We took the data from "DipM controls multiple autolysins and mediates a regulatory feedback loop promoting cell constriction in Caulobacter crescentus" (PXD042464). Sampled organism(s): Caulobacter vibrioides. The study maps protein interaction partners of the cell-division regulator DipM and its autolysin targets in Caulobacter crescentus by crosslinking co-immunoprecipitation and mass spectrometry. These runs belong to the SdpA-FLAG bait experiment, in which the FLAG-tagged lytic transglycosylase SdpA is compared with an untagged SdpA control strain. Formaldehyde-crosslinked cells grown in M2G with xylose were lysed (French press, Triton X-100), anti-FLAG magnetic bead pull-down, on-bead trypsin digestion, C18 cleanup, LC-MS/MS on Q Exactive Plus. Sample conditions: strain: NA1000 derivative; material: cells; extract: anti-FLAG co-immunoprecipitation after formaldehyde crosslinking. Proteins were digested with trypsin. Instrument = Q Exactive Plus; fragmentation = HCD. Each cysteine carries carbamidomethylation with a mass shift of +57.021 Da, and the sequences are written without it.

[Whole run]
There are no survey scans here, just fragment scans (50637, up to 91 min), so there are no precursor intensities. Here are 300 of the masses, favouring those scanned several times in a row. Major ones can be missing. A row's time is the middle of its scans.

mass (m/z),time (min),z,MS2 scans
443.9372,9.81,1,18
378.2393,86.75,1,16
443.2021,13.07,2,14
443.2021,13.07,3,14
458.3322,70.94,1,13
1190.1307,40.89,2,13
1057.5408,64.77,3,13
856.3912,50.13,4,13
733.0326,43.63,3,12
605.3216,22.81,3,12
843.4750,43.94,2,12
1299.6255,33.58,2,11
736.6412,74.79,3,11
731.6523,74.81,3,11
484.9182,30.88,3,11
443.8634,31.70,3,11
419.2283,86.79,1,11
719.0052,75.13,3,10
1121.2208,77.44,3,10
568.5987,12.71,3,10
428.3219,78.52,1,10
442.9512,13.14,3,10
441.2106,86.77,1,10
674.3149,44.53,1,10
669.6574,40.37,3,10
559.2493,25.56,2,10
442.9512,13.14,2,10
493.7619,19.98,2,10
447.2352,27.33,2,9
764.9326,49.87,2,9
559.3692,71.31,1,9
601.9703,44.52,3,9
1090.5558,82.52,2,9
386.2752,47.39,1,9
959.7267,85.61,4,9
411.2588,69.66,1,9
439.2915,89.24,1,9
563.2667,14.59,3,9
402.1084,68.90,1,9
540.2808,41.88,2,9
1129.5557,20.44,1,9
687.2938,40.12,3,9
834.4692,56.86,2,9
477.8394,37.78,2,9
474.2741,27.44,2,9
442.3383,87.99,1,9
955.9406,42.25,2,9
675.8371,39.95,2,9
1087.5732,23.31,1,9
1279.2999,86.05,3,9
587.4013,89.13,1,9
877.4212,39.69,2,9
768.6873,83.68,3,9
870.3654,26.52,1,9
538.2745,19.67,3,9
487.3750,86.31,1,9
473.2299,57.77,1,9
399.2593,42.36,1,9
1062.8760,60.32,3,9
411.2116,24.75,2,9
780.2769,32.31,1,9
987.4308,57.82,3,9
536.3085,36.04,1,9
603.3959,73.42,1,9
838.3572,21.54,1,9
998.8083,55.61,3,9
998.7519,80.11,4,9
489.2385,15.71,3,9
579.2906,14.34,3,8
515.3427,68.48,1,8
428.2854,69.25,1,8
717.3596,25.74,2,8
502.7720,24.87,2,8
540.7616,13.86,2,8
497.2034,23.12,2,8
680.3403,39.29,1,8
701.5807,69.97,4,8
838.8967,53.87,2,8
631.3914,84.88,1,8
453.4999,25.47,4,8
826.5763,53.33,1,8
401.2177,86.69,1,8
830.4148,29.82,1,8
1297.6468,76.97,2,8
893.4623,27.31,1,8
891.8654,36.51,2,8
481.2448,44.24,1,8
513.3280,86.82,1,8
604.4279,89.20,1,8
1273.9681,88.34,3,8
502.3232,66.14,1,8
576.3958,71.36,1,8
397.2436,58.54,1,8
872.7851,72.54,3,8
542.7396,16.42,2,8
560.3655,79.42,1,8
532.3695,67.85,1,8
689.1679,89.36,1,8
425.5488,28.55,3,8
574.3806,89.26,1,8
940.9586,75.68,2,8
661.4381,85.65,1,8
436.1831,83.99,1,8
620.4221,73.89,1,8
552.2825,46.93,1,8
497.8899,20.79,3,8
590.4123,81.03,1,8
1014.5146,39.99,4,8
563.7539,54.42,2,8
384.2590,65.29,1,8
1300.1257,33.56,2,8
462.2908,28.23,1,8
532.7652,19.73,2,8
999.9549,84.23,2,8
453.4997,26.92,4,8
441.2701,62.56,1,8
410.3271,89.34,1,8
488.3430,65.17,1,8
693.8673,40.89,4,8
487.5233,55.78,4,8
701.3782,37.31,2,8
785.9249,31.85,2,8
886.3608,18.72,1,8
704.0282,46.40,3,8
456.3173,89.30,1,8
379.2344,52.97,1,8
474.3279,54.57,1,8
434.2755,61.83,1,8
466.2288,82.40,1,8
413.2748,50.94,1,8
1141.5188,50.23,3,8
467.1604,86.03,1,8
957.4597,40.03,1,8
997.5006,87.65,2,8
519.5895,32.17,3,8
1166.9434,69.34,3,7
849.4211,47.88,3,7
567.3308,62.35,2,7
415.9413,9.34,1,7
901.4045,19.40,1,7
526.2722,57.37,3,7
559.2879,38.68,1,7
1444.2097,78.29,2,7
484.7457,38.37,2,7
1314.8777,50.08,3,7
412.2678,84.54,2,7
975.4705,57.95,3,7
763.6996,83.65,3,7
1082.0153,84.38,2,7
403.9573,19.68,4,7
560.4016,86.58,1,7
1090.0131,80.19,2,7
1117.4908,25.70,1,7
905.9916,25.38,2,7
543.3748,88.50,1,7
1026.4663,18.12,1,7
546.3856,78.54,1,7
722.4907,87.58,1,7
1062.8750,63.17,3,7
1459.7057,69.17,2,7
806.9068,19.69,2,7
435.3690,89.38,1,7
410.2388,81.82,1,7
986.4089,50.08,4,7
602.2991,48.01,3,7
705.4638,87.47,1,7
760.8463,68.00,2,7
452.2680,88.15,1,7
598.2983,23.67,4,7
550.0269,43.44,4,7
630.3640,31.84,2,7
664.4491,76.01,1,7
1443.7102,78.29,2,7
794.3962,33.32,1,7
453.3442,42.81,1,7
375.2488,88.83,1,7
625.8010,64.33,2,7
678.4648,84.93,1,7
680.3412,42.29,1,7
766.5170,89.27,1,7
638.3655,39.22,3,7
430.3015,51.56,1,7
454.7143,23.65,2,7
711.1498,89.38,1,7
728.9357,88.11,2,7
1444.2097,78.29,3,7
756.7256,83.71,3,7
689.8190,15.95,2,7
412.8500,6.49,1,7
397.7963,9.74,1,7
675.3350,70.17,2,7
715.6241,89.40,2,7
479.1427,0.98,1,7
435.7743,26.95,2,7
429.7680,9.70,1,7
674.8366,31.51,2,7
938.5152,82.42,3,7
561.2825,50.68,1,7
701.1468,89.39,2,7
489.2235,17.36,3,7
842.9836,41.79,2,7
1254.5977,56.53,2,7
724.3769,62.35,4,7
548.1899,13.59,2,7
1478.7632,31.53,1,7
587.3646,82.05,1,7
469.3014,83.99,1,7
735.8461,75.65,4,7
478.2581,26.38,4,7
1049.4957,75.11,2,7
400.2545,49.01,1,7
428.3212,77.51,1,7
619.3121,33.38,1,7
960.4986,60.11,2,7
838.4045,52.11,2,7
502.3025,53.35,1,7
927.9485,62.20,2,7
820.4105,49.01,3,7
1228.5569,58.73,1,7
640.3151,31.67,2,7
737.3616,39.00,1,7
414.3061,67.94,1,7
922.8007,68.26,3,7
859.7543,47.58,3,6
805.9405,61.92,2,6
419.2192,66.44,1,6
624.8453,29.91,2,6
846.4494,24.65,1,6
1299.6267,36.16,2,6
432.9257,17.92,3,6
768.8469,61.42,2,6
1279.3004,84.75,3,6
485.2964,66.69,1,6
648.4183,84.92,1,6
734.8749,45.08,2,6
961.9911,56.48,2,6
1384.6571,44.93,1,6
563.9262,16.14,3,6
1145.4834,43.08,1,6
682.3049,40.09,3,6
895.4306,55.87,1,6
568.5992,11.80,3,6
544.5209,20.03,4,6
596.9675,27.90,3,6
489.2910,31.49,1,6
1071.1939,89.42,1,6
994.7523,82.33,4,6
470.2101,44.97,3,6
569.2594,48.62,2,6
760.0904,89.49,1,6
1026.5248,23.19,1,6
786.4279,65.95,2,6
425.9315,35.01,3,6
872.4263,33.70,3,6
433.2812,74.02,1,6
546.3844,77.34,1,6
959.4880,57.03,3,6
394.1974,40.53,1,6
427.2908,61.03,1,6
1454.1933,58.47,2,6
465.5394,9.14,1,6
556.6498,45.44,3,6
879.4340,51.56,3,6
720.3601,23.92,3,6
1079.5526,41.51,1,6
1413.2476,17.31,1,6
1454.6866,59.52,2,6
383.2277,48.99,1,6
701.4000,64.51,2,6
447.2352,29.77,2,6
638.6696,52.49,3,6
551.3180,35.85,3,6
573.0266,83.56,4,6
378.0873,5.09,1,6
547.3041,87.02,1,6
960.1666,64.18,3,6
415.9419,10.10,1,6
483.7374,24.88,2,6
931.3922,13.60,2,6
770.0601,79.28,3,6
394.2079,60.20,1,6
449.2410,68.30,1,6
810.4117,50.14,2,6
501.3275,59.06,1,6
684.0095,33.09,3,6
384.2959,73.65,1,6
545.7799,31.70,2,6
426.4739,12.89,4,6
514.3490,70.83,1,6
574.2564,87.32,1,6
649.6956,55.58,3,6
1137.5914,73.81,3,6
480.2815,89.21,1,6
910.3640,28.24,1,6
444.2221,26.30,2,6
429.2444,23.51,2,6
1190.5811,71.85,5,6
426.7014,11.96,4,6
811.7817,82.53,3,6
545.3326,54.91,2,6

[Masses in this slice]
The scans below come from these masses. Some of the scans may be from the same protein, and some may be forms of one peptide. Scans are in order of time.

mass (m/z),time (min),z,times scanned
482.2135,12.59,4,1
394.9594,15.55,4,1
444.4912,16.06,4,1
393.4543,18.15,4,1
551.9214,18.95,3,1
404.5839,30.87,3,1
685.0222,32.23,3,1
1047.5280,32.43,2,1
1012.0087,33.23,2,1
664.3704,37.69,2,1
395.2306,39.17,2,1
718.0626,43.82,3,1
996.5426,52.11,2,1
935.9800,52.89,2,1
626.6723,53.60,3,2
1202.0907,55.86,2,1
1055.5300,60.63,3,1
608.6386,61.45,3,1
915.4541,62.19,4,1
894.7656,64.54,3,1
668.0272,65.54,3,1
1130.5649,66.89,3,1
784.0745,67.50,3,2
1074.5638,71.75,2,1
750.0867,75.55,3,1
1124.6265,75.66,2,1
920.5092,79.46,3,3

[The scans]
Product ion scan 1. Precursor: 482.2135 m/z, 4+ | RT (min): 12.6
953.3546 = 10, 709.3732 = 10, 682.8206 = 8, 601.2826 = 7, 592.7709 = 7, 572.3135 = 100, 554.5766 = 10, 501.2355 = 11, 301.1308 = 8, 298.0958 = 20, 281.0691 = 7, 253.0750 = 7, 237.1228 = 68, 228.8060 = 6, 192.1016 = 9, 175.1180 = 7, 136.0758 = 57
Peak annotations:
immonium Y	136.0758
y1	175.1180
a2	237.1228
int CH	298.0958
int HY	301.1308
y13(3+)	501.2355
y14(3+)	554.5766
y5	572.3135
y11-NH3(2+)	592.7709
y11(2+)	601.2826
y12(2+)	682.8206
y6	709.3732
Top candidate: TYCHYGTGNYHPQTAR [0.90]
Protein: Polyphosphate kinase (ppk1, A0A0H3C7E3)

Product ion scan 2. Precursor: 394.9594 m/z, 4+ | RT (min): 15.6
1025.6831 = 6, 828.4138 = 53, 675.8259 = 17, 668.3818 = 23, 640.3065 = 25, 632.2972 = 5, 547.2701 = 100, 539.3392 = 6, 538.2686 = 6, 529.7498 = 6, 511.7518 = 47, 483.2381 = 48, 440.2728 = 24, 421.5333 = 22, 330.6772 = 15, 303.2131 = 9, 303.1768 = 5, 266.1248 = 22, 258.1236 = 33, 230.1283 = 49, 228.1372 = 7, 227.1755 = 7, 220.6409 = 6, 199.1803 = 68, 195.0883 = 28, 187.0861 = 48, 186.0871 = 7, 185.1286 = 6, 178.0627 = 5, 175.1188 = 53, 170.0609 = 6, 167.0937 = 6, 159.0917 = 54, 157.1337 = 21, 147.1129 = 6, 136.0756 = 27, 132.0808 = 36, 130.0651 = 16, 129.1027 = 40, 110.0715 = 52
Peak annotations:
immonium H	110.0715
int IA-CO	157.1337
immonium W	159.0917
int GH-CO	167.0937
y1	175.1188
int IA	185.1286
int GH	195.0883
a2	199.1803
y3(2+)	220.6409
b2	227.1755
int AW-CO	230.1283
int AW	258.1236
int AGH	266.1248
y2	303.2131
y3	440.2728
y7(2+)	483.2381
y8(2+)	511.7518
y9-H2O(2+)	538.2686
y4	539.3392
y9(2+)	547.2701
y10(2+)	640.3065
y5	668.3818
y11(2+)	675.8259
y6	828.4138
Top candidate: IIAWAGHCEVHKR [0.99]
Protein: Quinolinate synthase (nadA, B8H2F3)

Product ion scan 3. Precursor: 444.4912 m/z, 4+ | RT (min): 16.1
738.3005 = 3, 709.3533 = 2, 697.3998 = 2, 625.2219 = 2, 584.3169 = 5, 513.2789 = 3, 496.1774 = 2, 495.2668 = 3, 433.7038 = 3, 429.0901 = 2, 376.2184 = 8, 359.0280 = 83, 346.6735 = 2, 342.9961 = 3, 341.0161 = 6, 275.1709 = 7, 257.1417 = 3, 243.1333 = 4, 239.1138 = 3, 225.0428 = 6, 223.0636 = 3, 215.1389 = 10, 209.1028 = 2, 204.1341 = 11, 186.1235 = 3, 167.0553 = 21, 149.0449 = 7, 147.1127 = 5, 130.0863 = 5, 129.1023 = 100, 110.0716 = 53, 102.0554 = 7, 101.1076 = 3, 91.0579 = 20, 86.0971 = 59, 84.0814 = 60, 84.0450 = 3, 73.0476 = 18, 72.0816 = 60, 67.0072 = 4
Peak annotations:
immonium V	72.0816
immonium E-H2O	84.0450
immonium K-NH3	84.0814
immonium L/I	86.0971
immonium K	101.1076
immonium E	102.0554
immonium H	110.0716
y1-H2O	129.1023
y1-NH3	130.0863
y1	147.1127
y2-H2O	186.1235
y2	204.1341
y5(2+)	257.1417
y3	275.1709
y4	376.2184
y5-H2O	495.2668
int ENDH	496.1774
y5	513.2789
y6	584.3169
y7	697.3998
Top candidate: VKLENDHEIIAHTAGK [0.90]
Protein: Translation initiation factor IF-1 (infA, Q9A5V4)

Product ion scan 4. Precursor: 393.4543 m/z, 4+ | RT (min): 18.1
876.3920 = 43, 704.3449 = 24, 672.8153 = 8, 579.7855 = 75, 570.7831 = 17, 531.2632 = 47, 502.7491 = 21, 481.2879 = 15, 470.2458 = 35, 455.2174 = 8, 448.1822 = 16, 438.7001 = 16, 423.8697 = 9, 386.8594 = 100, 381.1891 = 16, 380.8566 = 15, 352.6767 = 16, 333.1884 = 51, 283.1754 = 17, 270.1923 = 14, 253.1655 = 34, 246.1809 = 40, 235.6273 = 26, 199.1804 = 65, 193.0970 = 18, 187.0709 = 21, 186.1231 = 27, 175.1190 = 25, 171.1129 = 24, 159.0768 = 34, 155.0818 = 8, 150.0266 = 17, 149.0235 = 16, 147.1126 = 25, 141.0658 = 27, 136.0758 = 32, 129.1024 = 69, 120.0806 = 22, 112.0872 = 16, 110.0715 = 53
Peak annotations:
immonium H	110.0715
immonium R-NH3	112.0872
immonium F	120.0806
int TG-H2O	141.0658
int PG	155.0818
int TG	159.0768
int LG	171.1129
y1	175.1190
int GK	186.1231
int GE	187.0709
a2	199.1804
y4(2+)	235.6273
int PGK	283.1754
y3	333.1884
y6(2+)	352.6767
y11(3+)	386.8594
y8(2+)	438.7001
y4	470.2458
y9(2+)	502.7491
y10(2+)	531.2632
y11-H2O(2+)	570.7831
y11(2+)	579.7855
y13(2+)	672.8153
y6	704.3449
y8	876.3920
Top candidate: LLGEPGKGDSFHTGR [0.99]
Protein: Membrane-bound aldehyde dehydrogenase, large subunit (CCNA_02352, A0A0H3CA84)

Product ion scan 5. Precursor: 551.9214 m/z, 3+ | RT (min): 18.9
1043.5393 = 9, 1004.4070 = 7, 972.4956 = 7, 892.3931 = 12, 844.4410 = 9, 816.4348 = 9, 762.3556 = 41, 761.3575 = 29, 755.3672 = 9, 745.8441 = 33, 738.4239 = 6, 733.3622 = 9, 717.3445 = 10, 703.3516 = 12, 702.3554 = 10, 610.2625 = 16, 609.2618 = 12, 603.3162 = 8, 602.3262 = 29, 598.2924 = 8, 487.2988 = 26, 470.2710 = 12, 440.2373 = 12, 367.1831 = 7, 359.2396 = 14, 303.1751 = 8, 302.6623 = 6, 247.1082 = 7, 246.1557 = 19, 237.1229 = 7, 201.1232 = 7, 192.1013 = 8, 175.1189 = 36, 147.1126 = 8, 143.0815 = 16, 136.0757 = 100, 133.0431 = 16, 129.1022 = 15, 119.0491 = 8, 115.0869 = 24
Peak annotations:
immonium C(cam)	133.0431
immonium Y	136.0757
y1	175.1189
y2	246.1557
y3	359.2396
y4-NH3	470.2710
y4	487.2988
y5	602.3262
a7	733.3622
y13(2+)	745.8441
b7	761.3575
y6	762.3556
b8	892.3931
Top candidate: YGTRGPEMCDQIAR [0.99]
Protein: Alkaline phosphatase (CCNA_02545, A0A0H3CCE1)

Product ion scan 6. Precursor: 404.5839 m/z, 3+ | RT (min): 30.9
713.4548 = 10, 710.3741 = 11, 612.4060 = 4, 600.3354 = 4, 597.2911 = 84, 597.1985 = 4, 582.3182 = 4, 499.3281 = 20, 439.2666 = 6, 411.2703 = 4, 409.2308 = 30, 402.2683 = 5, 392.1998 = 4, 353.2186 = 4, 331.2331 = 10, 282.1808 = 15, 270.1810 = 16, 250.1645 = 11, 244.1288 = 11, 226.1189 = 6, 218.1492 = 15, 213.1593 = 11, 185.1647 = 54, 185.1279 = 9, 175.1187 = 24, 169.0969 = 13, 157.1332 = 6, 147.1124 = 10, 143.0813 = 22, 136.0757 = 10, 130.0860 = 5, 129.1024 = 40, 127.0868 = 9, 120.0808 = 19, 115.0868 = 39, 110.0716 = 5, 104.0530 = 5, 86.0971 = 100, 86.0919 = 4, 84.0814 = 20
Peak annotations:
immonium K-NH3	84.0814
immonium L/I	86.0971
a2	115.0868
y1-H2O	129.1024
y1-NH3	130.0860
b2	143.0813
y1	147.1124
y2	218.1492
y5(2+)	250.1645
int LPA	282.1808
y3	331.2331
int PALA	353.2186
y4	402.2683
b6-H2O	582.3182
b6	600.3354
y6	612.4060
y7	713.4548
Top candidate: AALDKTLPALAK [0.99]
Protein: Uncharacterized protein (CCNA_01464, A0A0H3C7E2)

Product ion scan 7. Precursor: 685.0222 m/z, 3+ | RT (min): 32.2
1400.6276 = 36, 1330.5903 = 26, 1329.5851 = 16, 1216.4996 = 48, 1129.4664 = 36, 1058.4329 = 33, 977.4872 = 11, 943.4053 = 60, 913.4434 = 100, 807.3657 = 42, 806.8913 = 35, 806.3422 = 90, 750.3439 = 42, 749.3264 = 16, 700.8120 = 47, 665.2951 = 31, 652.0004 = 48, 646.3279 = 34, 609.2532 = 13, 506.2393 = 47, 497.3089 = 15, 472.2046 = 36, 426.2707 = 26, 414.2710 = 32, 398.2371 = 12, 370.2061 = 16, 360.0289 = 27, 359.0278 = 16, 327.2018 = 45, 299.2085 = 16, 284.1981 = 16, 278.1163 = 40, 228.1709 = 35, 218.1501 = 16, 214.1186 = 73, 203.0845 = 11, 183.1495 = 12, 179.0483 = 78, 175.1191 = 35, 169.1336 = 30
Peak annotations:
y1	175.1191
int MA	203.0845
int GGV	214.1186
b2	228.1709
int LVA	284.1981
int GGVL	327.2018
y9(2+)	472.2046
y4	506.2393
y20(3+)	652.0004
y13(2+)	665.2951
y14(2+)	700.8120
y7	749.3264
y15(2+)	750.3439
y8	806.3422
y16(2+)	806.8913
y19(2+)	913.4434
y9	943.4053
y20(2+)	977.4872
y10	1058.4329
y11	1129.4664
y12	1216.4996
y13	1329.5851
y13 isotope	1330.5903
y14	1400.6276
Top candidate: VKGGVLVALSADHGGADMAER [0.99]
Protein: Alkaline phosphatase (CCNA_02545, A0A0H3CCE1)

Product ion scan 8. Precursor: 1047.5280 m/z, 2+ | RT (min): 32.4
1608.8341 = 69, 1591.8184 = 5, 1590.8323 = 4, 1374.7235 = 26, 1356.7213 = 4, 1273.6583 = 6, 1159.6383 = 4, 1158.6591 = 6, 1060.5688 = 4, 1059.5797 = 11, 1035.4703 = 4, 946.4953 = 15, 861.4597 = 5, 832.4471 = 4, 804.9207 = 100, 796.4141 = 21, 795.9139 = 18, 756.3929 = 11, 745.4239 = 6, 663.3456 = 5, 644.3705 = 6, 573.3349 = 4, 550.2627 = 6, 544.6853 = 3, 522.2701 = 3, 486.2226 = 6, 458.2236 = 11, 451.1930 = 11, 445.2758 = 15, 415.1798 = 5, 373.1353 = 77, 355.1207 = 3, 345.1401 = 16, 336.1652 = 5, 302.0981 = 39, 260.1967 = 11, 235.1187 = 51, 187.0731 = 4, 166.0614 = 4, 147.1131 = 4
Peak annotations:
y1	147.1131
b2	187.0731
int PH	235.1187
y2	260.1967
b3	302.0981
int PHT	336.1652
a4	345.1401
b4-H2O	355.1207
b4	373.1353
int DDAI	415.1798
y4	445.2758
int PHTD	451.1930
a5	458.2236
b5	486.2226
int PHTDV	550.2627
y5	573.3349
y6	644.3705
int PHTDVL	663.3456
y7	745.4239
y14(2+)	756.3929
y15-H2O(2+)	795.9139
y15-NH3(2+)	796.4141
y15(2+)	804.9207
y8	832.4471
y16(2+)	861.4597
y9	946.4953
b10	1035.4703
y10	1059.5797
y11	1158.6591
y13-H2O	1356.7213
y13	1374.7235
y15-H2O	1590.8323
y15-NH3	1591.8184
y15	1608.8341
Top candidate: ADDAIPHTDVLNSTAQGQLK [0.99]
Protein: UPF0335 protein CCNA_03428 (CCNA_03428, B8H4R9)

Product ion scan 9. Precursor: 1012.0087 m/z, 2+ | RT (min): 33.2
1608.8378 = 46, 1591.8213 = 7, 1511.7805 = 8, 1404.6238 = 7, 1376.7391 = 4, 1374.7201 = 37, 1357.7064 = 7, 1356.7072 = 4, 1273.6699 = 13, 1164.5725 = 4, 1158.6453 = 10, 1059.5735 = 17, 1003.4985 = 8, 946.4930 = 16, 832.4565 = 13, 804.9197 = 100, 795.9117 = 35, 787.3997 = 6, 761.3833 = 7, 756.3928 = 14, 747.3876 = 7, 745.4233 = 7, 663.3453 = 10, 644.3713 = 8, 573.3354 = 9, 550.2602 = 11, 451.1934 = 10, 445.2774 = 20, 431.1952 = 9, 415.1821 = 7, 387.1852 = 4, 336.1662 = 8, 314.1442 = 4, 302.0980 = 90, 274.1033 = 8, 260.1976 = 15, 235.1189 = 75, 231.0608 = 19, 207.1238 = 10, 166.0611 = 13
Relative to scan 8, the neutral mass is about 71.04 Da lighter. Recurring here: that scan's y8, y9, y10, y11, y13, y14(2+), y15 and y15(2+). Moved by the same mass: that scan's b3 to 231.0608 (b2 here), b4 to 302.0980 (b3 here), b5 to 415.1821 (b4 here).
Peak annotations:
int PH-CO	207.1238
b2	231.0608
int PH	235.1189
y2	260.1976
a3	274.1033
b3	302.0980
int QGQ	314.1442
int PHT	336.1662
a4	387.1852
b4	415.1821
y4	445.2774
int PHTD	451.1934
int PHTDV	550.2602
y5	573.3354
y6	644.3713
int PHTDVL	663.3453
y7	745.4233
y14-H2O(2+)	747.3876
y14(2+)	756.3928
y15-H2O(2+)	795.9117
y15(2+)	804.9197
y8	832.4565
y9	946.4930
precursor-NH3(2+)	1003.4985
y10	1059.5735
y11	1158.6453
y12	1273.6699
y13-H2O	1356.7072
y13-NH3	1357.7064
y13	1374.7201
y14	1511.7805
y15	1608.8378
Top candidate: DDAIPHTDVLNSTAQGQLK [0.99]
Protein: UPF0335 protein CCNA_03428 (CCNA_03428, B8H4R9)

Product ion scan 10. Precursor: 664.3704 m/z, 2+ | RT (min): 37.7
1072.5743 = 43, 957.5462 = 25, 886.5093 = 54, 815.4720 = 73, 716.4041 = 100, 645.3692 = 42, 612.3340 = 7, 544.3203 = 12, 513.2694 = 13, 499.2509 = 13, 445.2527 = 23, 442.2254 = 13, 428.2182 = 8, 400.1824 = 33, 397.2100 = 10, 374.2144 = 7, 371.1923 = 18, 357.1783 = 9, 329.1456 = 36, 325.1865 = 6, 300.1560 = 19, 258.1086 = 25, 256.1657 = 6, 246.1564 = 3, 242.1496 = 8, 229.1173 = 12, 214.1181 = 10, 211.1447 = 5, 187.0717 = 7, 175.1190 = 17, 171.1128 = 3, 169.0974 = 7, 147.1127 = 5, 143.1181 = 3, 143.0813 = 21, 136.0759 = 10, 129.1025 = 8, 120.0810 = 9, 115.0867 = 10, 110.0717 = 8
Peak annotations:
a2	115.0867
b2	143.0813
int AV-CO	143.1181
int AV	171.1128
y1	175.1190
int DA	187.0717
int ID	229.1173
int AAV	242.1496
y2	246.1564
b3	256.1657
int DAA	258.1086
int AID	300.1560
int DAAV	357.1783
b4	371.1923
y3	374.2144
b5	442.2254
y4	445.2527
b6	513.2694
y5	544.3203
b7	612.3340
y6	645.3692
y7	716.4041
y8	815.4720
y9	886.5093
y10	957.5462
y11	1072.5743
Top candidate: AAIDAAVATVAQAR [0.99]
Protein: MoxR-like ATPase (CCNA_00601, A0A0H3C7C5)

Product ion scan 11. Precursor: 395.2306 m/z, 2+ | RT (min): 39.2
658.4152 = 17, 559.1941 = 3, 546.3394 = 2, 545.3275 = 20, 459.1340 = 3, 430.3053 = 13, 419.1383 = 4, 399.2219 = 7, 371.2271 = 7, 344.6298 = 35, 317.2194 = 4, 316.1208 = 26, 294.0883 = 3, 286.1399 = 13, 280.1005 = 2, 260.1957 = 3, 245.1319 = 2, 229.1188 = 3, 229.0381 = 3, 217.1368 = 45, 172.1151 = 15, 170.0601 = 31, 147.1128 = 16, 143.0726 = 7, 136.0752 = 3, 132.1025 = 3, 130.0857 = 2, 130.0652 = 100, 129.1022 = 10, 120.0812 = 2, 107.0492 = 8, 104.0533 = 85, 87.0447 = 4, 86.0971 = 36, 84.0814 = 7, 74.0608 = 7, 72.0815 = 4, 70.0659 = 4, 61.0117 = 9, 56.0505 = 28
Peak annotations:
immonium K-NH3	84.0814
immonium L/I	86.0971
immonium M	104.0533
y1-H2O	129.1022
y1-NH3	130.0857
y1	147.1128
a2	217.1368
int LD	229.1188
b2	245.1319
y2	260.1957
int DLG	286.1399
y3	317.2194
int LDLG	399.2219
y4	430.3053
y5	545.3275
y6	658.4152
Top candidate: MLDLGLK [0.99]
Protein: Adenine deaminase (CCNA_03284, B8H3Z4)

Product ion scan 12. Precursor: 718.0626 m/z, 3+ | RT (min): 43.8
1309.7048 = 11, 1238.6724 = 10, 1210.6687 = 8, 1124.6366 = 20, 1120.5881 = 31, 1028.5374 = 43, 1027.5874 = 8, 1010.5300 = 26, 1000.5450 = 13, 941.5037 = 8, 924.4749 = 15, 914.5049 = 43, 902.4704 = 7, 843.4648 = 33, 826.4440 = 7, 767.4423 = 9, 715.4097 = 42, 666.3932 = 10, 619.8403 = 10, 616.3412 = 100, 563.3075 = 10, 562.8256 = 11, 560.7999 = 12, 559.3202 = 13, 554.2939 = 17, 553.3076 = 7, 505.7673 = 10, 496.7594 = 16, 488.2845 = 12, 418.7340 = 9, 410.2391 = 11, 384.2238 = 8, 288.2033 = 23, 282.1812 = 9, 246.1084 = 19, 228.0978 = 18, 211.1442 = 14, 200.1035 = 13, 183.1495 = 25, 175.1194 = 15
Peak annotations:
y1	175.1194
int PI-CO	183.1495
int AQ	200.1035
int PI	211.1442
int PIA	282.1812
y2	288.2033
b7(2+)	384.2238
int PIAQ	410.2391
b8-H2O(2+)	418.7340
y4	488.2845
b10-H2O(2+)	505.7673
b5	553.3076
b11-H2O(2+)	554.2939
y5	559.3202
y11(2+)	562.8256
y6	616.3412
b12(2+)	619.8403
b6	666.3932
y7	715.4097
b7	767.4423
y8-NH3	826.4440
y8	843.4648
y9	914.5049
b9-NH3	924.4749
b9	941.5037
a10	1000.5450
b10-H2O	1010.5300
y10	1027.5874
b10	1028.5374
y11	1124.6366
b12	1238.6724
b13	1309.7048
Top candidate: IARPDLTSSSPIAQVGAAELR [0.99]
Protein: TonB-dependent receptor (CCNA_02910, A0A0H3CBS1)

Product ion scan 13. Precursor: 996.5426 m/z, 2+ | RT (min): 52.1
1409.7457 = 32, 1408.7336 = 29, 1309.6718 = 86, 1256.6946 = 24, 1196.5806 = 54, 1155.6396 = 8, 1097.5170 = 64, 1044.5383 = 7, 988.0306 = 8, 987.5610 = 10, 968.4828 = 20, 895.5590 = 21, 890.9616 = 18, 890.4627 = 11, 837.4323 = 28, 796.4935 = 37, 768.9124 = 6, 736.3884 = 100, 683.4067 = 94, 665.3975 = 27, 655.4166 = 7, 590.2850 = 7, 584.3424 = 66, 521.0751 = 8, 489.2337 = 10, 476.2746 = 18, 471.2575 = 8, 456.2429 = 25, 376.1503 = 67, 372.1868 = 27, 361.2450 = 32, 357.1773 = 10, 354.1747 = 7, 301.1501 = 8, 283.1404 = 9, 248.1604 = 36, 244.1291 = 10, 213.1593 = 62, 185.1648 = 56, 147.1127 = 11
Peak annotations:
y1	147.1127
a2	185.1648
b2	213.1593
int DK	244.1291
y2	248.1604
int GDK	301.1501
int LAGD	357.1773
y3	361.2450
int AGDK	372.1868
int PYD	376.1503
b5	456.2429
y4	476.2746
int PYDL	489.2337
b6	584.3424
y10-NH3(2+)	590.2850
a7	655.4166
b7-H2O	665.3975
b7	683.4067
y6	736.3884
y13(2+)	768.9124
b8	796.4935
y7	837.4323
y16(2+)	890.4627
y16(2+) isotope	890.9616
b9	895.5590
y8	968.4828
precursor-NH3(2+)	988.0306
y9	1097.5170
b11	1155.6396
y10	1196.5806
b12	1256.6946
y11	1309.6718
y12	1408.7336
y12 isotope	1409.7457
Top candidate: VLAGDKVLVEMTPYDLTK [0.99]
Protein: Translation initiation factor IF-1 (infA, Q9A5V4)

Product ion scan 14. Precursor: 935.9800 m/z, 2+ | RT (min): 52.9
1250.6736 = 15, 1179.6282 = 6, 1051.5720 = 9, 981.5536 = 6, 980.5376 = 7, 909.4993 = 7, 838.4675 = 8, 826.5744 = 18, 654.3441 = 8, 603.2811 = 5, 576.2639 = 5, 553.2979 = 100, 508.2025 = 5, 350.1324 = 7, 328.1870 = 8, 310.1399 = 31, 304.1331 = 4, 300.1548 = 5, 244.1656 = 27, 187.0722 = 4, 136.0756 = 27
Peak annotations:
immonium Y	136.0756
int GE	187.0722
y2	244.1656
int GEL	300.1548
b3-H2O	304.1331
int PPD	310.1399
int YGE	350.1324
b5	508.2025
y5	553.2979
b6-H2O	603.2811
y6	654.3441
y8	838.4675
y9	909.4993
y10	980.5376
y11	1051.5720
y12	1179.6282
y13	1250.6736
Top candidate: ASYGELAQAAAALTPPDPK [0.99]
Protein: Membrane-bound aldehyde dehydrogenase, large subunit (CCNA_02352, A0A0H3CA84)

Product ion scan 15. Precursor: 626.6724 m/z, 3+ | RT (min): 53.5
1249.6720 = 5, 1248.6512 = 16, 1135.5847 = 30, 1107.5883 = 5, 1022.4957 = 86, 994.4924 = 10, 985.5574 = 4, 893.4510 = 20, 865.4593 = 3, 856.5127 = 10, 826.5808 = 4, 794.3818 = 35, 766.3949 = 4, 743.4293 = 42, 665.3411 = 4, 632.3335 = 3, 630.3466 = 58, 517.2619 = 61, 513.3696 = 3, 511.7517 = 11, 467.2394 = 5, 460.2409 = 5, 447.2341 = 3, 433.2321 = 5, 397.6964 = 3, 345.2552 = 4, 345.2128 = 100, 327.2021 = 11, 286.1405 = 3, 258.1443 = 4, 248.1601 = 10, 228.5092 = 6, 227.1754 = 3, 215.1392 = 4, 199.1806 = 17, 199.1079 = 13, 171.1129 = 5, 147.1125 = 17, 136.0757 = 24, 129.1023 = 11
Peak annotations:
y1-H2O	129.1023
immonium Y	136.0757
y1	147.1125
int IG	171.1129
int PT	199.1079
int LL-CO	199.1806
int LL	227.1754
y2	248.1601
int IGD	286.1405
y3-H2O	327.2021
y3	345.2128
b6(2+)	397.6964
b7(2+)	447.2341
y4	460.2409
b3	467.2394
b8(2+)	511.7517
y5	517.2619
y6	630.3466
b5	665.3411
y7	743.4293
b6	794.3818
y8	856.5127
a7	865.4593
b7	893.4510
y9	985.5574
b8	1022.4957
a9	1107.5883
b9	1135.5847
b10	1248.6512
Top candidate: YFRPTEVELLIGDPTK [0.99]
Protein: GDP-mannose 4,6-dehydratase (gmd, A0A0H3C5Y5)

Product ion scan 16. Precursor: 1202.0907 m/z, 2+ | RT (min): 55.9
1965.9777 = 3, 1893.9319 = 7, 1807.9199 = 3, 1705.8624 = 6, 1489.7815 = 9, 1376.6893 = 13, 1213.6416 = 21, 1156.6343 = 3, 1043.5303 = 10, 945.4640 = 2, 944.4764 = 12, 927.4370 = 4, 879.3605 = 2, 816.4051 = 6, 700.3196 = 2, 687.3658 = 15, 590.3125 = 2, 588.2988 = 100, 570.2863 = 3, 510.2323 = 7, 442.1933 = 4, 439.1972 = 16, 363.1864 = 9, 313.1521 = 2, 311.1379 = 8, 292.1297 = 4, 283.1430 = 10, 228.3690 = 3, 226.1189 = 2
Peak annotations:
int PQ	226.1189
a2	283.1430
int YQ	292.1297
b2	311.1379
int PQS	313.1521
y3	363.1864
b3	439.1972
int PQSE	442.1933
b4	510.2323
y5-H2O	570.2863
y5	588.2988
y6	687.3658
y7	816.4051
y8-NH3	927.4370
y8	944.4764
y9	1043.5303
y10	1156.6343
y11	1213.6416
y12	1376.6893
y13	1489.7815
y15	1705.8624
y17	1893.9319
Top candidate: FYQASTSELYGLVQEVPQSEK [0.99]
Protein: GDP-mannose 4,6-dehydratase (gmd, A0A0H3C5Y5)

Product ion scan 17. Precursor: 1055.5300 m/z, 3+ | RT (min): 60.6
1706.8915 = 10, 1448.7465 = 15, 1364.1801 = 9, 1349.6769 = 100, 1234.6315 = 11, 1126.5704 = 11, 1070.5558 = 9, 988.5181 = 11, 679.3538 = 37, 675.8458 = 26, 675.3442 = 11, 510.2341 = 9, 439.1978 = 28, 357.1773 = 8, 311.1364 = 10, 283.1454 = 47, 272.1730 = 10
Against scan 16, this peptide measures about 761.40 Da heavier. Shared peaks include scan 16's b2, b3 and b4. Shifted by that mass: scan 16's y5 to 1349.6769 (y11 here), y6 to 1448.7465 (y12 here).
Peak annotations:
y2	272.1730
a2	283.1454
b2	311.1364
int VQE	357.1773
b3	439.1978
b4	510.2341
y11(2+)	675.3442
y5	679.3538
y10-H2O	1234.6315
y11	1349.6769
y12	1448.7465
Top candidate: FYQASTSELYGLVQEVPQSEKTPFYPR [0.90]
Protein: GDP-mannose 4,6-dehydratase (gmd, A0A0H3C5Y5)

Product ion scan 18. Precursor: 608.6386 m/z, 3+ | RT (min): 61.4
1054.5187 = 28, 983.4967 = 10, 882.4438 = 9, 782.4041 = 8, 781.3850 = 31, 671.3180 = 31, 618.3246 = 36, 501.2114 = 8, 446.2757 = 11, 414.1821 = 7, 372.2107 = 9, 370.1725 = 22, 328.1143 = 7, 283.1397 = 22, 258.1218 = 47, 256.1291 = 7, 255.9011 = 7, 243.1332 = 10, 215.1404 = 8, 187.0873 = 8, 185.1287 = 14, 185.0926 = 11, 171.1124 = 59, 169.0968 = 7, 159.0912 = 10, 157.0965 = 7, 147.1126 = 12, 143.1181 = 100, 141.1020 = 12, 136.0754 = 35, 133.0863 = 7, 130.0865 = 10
Peak annotations:
y1-NH3	130.0865
immonium Y	136.0754
int PA-CO	141.1020
a2	143.1181
y1	147.1126
int SP-CO	157.0965
immonium W	159.0912
int PA	169.0968
b2	171.1124
int SP	185.0926
int SPA	256.1291
int PAN	283.1397
int SPAN	370.1725
int PANM	414.1821
y3	446.2757
y5	618.3246
b7	671.3180
y6	781.3850
y9	1054.5187
Top candidate: AVSPANMVATTYGDWLK [0.99]
Protein: Alkaline phosphatase (CCNA_02545, A0A0H3CCE1)

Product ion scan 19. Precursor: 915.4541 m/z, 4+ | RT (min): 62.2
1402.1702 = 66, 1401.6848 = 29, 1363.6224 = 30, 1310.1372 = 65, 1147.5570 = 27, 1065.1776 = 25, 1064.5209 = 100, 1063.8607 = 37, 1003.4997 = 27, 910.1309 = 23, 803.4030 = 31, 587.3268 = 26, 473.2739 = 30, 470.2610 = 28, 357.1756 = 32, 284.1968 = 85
Peak annotations:
b3	284.1968
int GLAD	357.1756
b5	470.2610
y6	587.3268
y8	803.4030
y10	1003.4997
y30(3+)	1063.8607
y12	1147.5570
y14	1363.6224
Top candidate: IGLADPYGAALYAWYKDGELKSEGSSISEGIGQGR [0.60]
Protein: Cysteine synthase (CCNA_01493, A0A0H3C9I7), if the peptide is right

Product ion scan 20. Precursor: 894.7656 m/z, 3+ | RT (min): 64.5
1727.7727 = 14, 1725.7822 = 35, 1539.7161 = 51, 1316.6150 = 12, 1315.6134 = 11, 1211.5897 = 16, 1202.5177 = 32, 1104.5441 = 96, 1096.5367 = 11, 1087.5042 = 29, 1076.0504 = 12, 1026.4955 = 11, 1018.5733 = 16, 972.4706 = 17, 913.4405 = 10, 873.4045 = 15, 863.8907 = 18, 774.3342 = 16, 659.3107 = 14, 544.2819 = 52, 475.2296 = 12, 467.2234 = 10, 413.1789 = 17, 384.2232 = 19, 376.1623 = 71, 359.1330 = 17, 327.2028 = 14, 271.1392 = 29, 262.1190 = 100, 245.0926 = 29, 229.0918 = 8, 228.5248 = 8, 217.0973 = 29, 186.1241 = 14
Peak annotations:
int NN	229.0918
b2-NH3	245.0926
b2	262.1190
int NVG	271.1392
int VNL	327.2028
b3-NH3	359.1330
b3	376.1623
int GVNL	384.2232
b4	475.2296
y5	544.2819
y6	659.3107
y7	774.3342
y8	873.4045
y9	972.4706
y18(2+)	1026.4955
y10	1087.5042
y20(2+)	1104.5441
y11	1202.5177
y12	1315.6134
y12 isotope	1316.6150
y14	1539.7161
y15	1725.7822
Top candidate: FNNVGVNLVWSHLDDVVDDNPASR [0.99]
Protein: TonB-dependent receptor (CCNA_02910, A0A0H3CBS1)

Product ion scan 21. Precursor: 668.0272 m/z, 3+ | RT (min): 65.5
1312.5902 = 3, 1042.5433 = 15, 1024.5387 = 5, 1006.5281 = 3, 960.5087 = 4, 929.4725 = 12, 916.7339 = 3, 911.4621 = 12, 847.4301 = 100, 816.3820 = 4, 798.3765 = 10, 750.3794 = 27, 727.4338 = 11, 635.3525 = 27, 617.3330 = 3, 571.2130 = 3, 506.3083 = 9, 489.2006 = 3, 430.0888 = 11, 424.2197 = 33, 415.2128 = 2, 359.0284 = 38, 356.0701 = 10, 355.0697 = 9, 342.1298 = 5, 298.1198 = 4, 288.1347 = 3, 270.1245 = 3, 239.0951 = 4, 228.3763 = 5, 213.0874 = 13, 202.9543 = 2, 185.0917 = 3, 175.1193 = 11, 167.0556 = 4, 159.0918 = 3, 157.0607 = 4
Peak annotations:
immonium W	159.0918
y1	175.1193
int PD-CO	185.0917
int PD	213.0874
a2	288.1347
b2-H2O	298.1198
int PDE	342.1298
y7-H2O(2+)	415.2128
y7(2+)	424.2197
int PDEF	489.2006
y4	506.3083
b5-H2O	571.2130
y5-H2O	617.3330
y5	635.3525
y6	750.3794
b7-H2O	798.3765
b7	816.3820
y7	847.4301
b8-H2O	911.4621
b8	929.4725
y8	960.5087
b9-H2O	1024.5387
b9	1042.5433
Top candidate: EWGTDKVILIPDEFLAR [0.99]
Protein: Quinolinate synthase (nadA, B8H2F3)

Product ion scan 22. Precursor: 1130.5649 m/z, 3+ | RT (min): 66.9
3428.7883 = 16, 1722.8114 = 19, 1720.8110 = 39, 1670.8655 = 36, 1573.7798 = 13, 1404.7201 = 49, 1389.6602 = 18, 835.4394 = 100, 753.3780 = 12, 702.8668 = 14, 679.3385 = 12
Peak annotations:
y14(2+)	702.8668
y17(2+)	835.4394
b13	1389.6602
y14	1404.7201
b16	1720.8110
Top candidate: YKLSDNNPTGLGEPAYPPAPAALCNAIFAATGK [0.60]
Protein: Membrane-bound aldehyde dehydrogenase, large subunit (CCNA_02352, A0A0H3CA84), if the peptide is right

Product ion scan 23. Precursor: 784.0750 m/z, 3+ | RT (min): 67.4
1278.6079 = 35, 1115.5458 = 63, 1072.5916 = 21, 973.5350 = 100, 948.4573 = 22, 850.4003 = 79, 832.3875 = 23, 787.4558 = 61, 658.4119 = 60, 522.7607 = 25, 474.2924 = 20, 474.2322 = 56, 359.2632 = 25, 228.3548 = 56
Peak annotations:
y3	359.2632
b10(2+)	474.2322
y4	474.2924
b11(2+)	522.7607
y6	658.4119
y7	787.4558
b9-H2O	832.3875
b9	850.4003
y8	973.5350
y9	1072.5916
b12	1115.5458
b13	1278.6079
Top candidate: VVAHAGEEGPPAYVWEAIDLVK [0.90]
Protein: Adenine deaminase (CCNA_03284, B8H3Z4)

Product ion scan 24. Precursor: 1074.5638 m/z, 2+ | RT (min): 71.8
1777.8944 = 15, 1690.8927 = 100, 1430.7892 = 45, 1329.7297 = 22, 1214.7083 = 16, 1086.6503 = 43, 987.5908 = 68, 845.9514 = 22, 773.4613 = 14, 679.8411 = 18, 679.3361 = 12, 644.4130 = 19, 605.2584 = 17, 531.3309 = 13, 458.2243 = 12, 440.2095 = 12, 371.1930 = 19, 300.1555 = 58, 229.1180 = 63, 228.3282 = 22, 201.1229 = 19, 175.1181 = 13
Peak annotations:
y1	175.1181
a2	201.1229
b2	229.1180
b3	300.1555
b4	371.1930
b5-H2O	440.2095
b5	458.2243
y5	531.3309
int PYTDQ	605.2584
y6	644.4130
y7	773.4613
y15(2+)	845.9514
y9	987.5908
y10	1086.6503
y11	1214.7083
y12	1329.7297
y13	1430.7892
y15	1690.8927
Top candidate: DLAASPYTDQVTLELATALR [0.99]
Protein: Alkaline phosphatase (CCNA_02545, A0A0H3CCE1)

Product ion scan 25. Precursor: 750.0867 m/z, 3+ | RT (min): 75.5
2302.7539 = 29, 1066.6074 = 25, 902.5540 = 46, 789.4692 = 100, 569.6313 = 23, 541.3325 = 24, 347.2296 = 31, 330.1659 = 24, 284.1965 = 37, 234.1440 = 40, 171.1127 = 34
Peak annotations:
b2	171.1127
y2	234.1440
b3	284.1965
int LSE	330.1659
y3	347.2296
y7	789.4692
y8	902.5540
Top candidate: VALITGVTGQDGAYLSELLLSK [0.90]
Protein: GDP-mannose 4,6-dehydratase (gmd, A0A0H3C5Y5)

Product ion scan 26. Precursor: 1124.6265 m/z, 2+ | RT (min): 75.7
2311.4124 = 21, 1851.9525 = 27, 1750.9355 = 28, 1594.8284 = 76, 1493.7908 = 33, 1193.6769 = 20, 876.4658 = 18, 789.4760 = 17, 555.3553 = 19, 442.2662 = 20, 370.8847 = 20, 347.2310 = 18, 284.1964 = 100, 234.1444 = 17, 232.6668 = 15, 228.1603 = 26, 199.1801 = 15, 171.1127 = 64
The same neutral mass as scan 25, at another charge and at about the same time. The peaks in common include that scan's b2, b3, y2, y3 and y7.
Peak annotations:
b2	171.1127
y2	234.1444
b3	284.1964
y3	347.2310
b6	555.3553
y7	789.4760
y11	1193.6769
y14	1493.7908
y15	1594.8284
y17	1750.9355
y18	1851.9525
Top candidate: VALITGVTGQDGAYLSELLLSK [0.99]
Protein: GDP-mannose 4,6-dehydratase (gmd, A0A0H3C5Y5)

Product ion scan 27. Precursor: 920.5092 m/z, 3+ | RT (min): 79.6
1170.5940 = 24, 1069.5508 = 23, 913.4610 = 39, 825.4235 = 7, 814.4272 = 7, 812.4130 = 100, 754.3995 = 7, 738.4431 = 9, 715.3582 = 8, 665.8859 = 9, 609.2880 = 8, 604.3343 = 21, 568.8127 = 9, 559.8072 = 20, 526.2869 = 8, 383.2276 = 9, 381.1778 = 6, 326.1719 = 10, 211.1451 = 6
Peak annotations:
int LP	211.1451
int PLD	326.1719
int PPAD	381.1778
int IAPT	383.2276
int PLDTV	526.2869
int PPADID	609.2880
y7	715.3582
b7	738.4431
y16-NH3(2+)	754.3995
y8	812.4130
y9	913.4610
y11	1069.5508
y12	1170.5940
Top candidate: VLPLDTVDIAPTIAAVTGVTPPADIDGK [0.60]
Protein: Alkaline phosphatase (CCNA_02545, A0A0H3CCE1), if the peptide is right

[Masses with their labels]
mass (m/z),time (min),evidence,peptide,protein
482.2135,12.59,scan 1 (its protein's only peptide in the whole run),TYCHYGTGNYHPQTAR,ppk1 (rests on one peptide)
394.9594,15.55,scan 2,IIAWAGHCEVHKR,nadA
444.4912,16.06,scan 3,VKLENDHEIIAHTAGK,infA
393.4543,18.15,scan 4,LLGEPGKGDSFHTGR,"Membrane-bound aldehyde dehydrogenase, large subunit (A0A0H3CA84)"
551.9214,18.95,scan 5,YGTRGPEMCDQIAR,Alkaline phosphatase (A0A0H3CCE1)
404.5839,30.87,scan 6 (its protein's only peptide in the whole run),AALDKTLPALAK,Uncharacterized protein (A0A0H3C7E2) (rests on one peptide)
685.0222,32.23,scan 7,VKGGVLVALSADHGGADMAER,Alkaline phosphatase (A0A0H3CCE1)
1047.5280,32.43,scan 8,ADDAIPHTDVLNSTAQGQLK,CCNA_03428
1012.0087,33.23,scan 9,DDAIPHTDVLNSTAQGQLK,CCNA_03428
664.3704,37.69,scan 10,AAIDAAVATVAQAR,MoxR-like ATPase (A0A0H3C7C5)
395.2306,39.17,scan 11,MLDLGLK,CCNA_03284
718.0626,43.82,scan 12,IARPDLTSSSPIAQVGAAELR,TonB-dependent receptor (A0A0H3CBS1)
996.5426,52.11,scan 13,VLAGDKVLVEMTPYDLTK,infA
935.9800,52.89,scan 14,ASYGELAQAAAALTPPDPK,"Membrane-bound aldehyde dehydrogenase, large subunit (A0A0H3CA84)"
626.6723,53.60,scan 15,YFRPTEVELLIGDPTK,gmd
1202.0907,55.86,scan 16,FYQASTSELYGLVQEVPQSEK,gmd
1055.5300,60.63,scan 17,FYQASTSELYGLVQEVPQSEKTPFYPR,gmd
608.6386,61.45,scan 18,AVSPANMVATTYGDWLK,Alkaline phosphatase (A0A0H3CCE1)
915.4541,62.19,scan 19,IGLADPYGAALYAWYKDGELKSEGSSISEGIGQGR (uncertain),"Cysteine synthase (A0A0H3C9I7), if the peptide is right"
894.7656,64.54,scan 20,FNNVGVNLVWSHLDDVVDDNPASR,TonB-dependent receptor (A0A0H3CBS1)
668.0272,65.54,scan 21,EWGTDKVILIPDEFLAR,nadA
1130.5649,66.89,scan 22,YKLSDNNPTGLGEPAYPPAPAALCNAIFAATGK (uncertain),"Membrane-bound aldehyde dehydrogenase, large subunit (A0A0H3CA84), if the peptide is right"
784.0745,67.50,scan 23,VVAHAGEEGPPAYVWEAIDLVK,CCNA_03284
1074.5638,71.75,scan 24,DLAASPYTDQVTLELATALR,Alkaline phosphatase (A0A0H3CCE1)
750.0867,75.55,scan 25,VALITGVTGQDGAYLSELLLSK,gmd
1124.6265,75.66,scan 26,VALITGVTGQDGAYLSELLLSK,gmd
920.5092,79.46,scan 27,VLPLDTVDIAPTIAAVTGVTPPADIDGK (uncertain),"Alkaline phosphatase (A0A0H3CCE1), if the peptide is right"

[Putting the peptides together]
- Scans 2 and 21: 2 peptides of Quinolinate synthase (nadA, B8H2F3). These scans cover residues 183-199 and 209-221 of its 367 residues.
- Scans 3 and 13: 2 peptides of Translation initiation factor IF-1 (infA, Q9A5V4). These scans cover residues 24-39 and 47-64 of its 72 residues.
- Scans 4 and 14: 2 peptides of Membrane-bound aldehyde dehydrogenase, large subunit (CCNA_02352, A0A0H3CA84). These scans cover residues 159-177 and 546-560 of its 724 residues. Scan 22 may belong here too.
- Scans 5, 7, 18 and 24: 4 peptides of Alkaline phosphatase (CCNA_02545, A0A0H3CCE1). These scans cover residues 121-137, 261-280, 308-321 and 336-356 of its 557 residues. Scan 27 may belong here too.
- Scans 8 and 9: 2 peptides of UPF0335 protein CCNA_03428 (CCNA_03428, B8H4R9). These scans cover residues 2-21 of its 89 residues.
- Scans 11 and 23: 2 peptides of Adenine deaminase (CCNA_03284, B8H3Z4). These scans cover residues 201-222 and 273-279 of its 344 residues.
- Scans 12 and 20: 2 peptides of TonB-dependent receptor (CCNA_02910, A0A0H3CBS1). These scans cover residues 48-68 and 885-908 of its 979 residues.
- Scans 15, 16, 17, 25 and 26: 4 peptides of GDP-mannose 4,6-dehydratase (gmd, A0A0H3C5Y5). These scans cover residues 9-30, 133-159 and 306-321 of its 358 residues.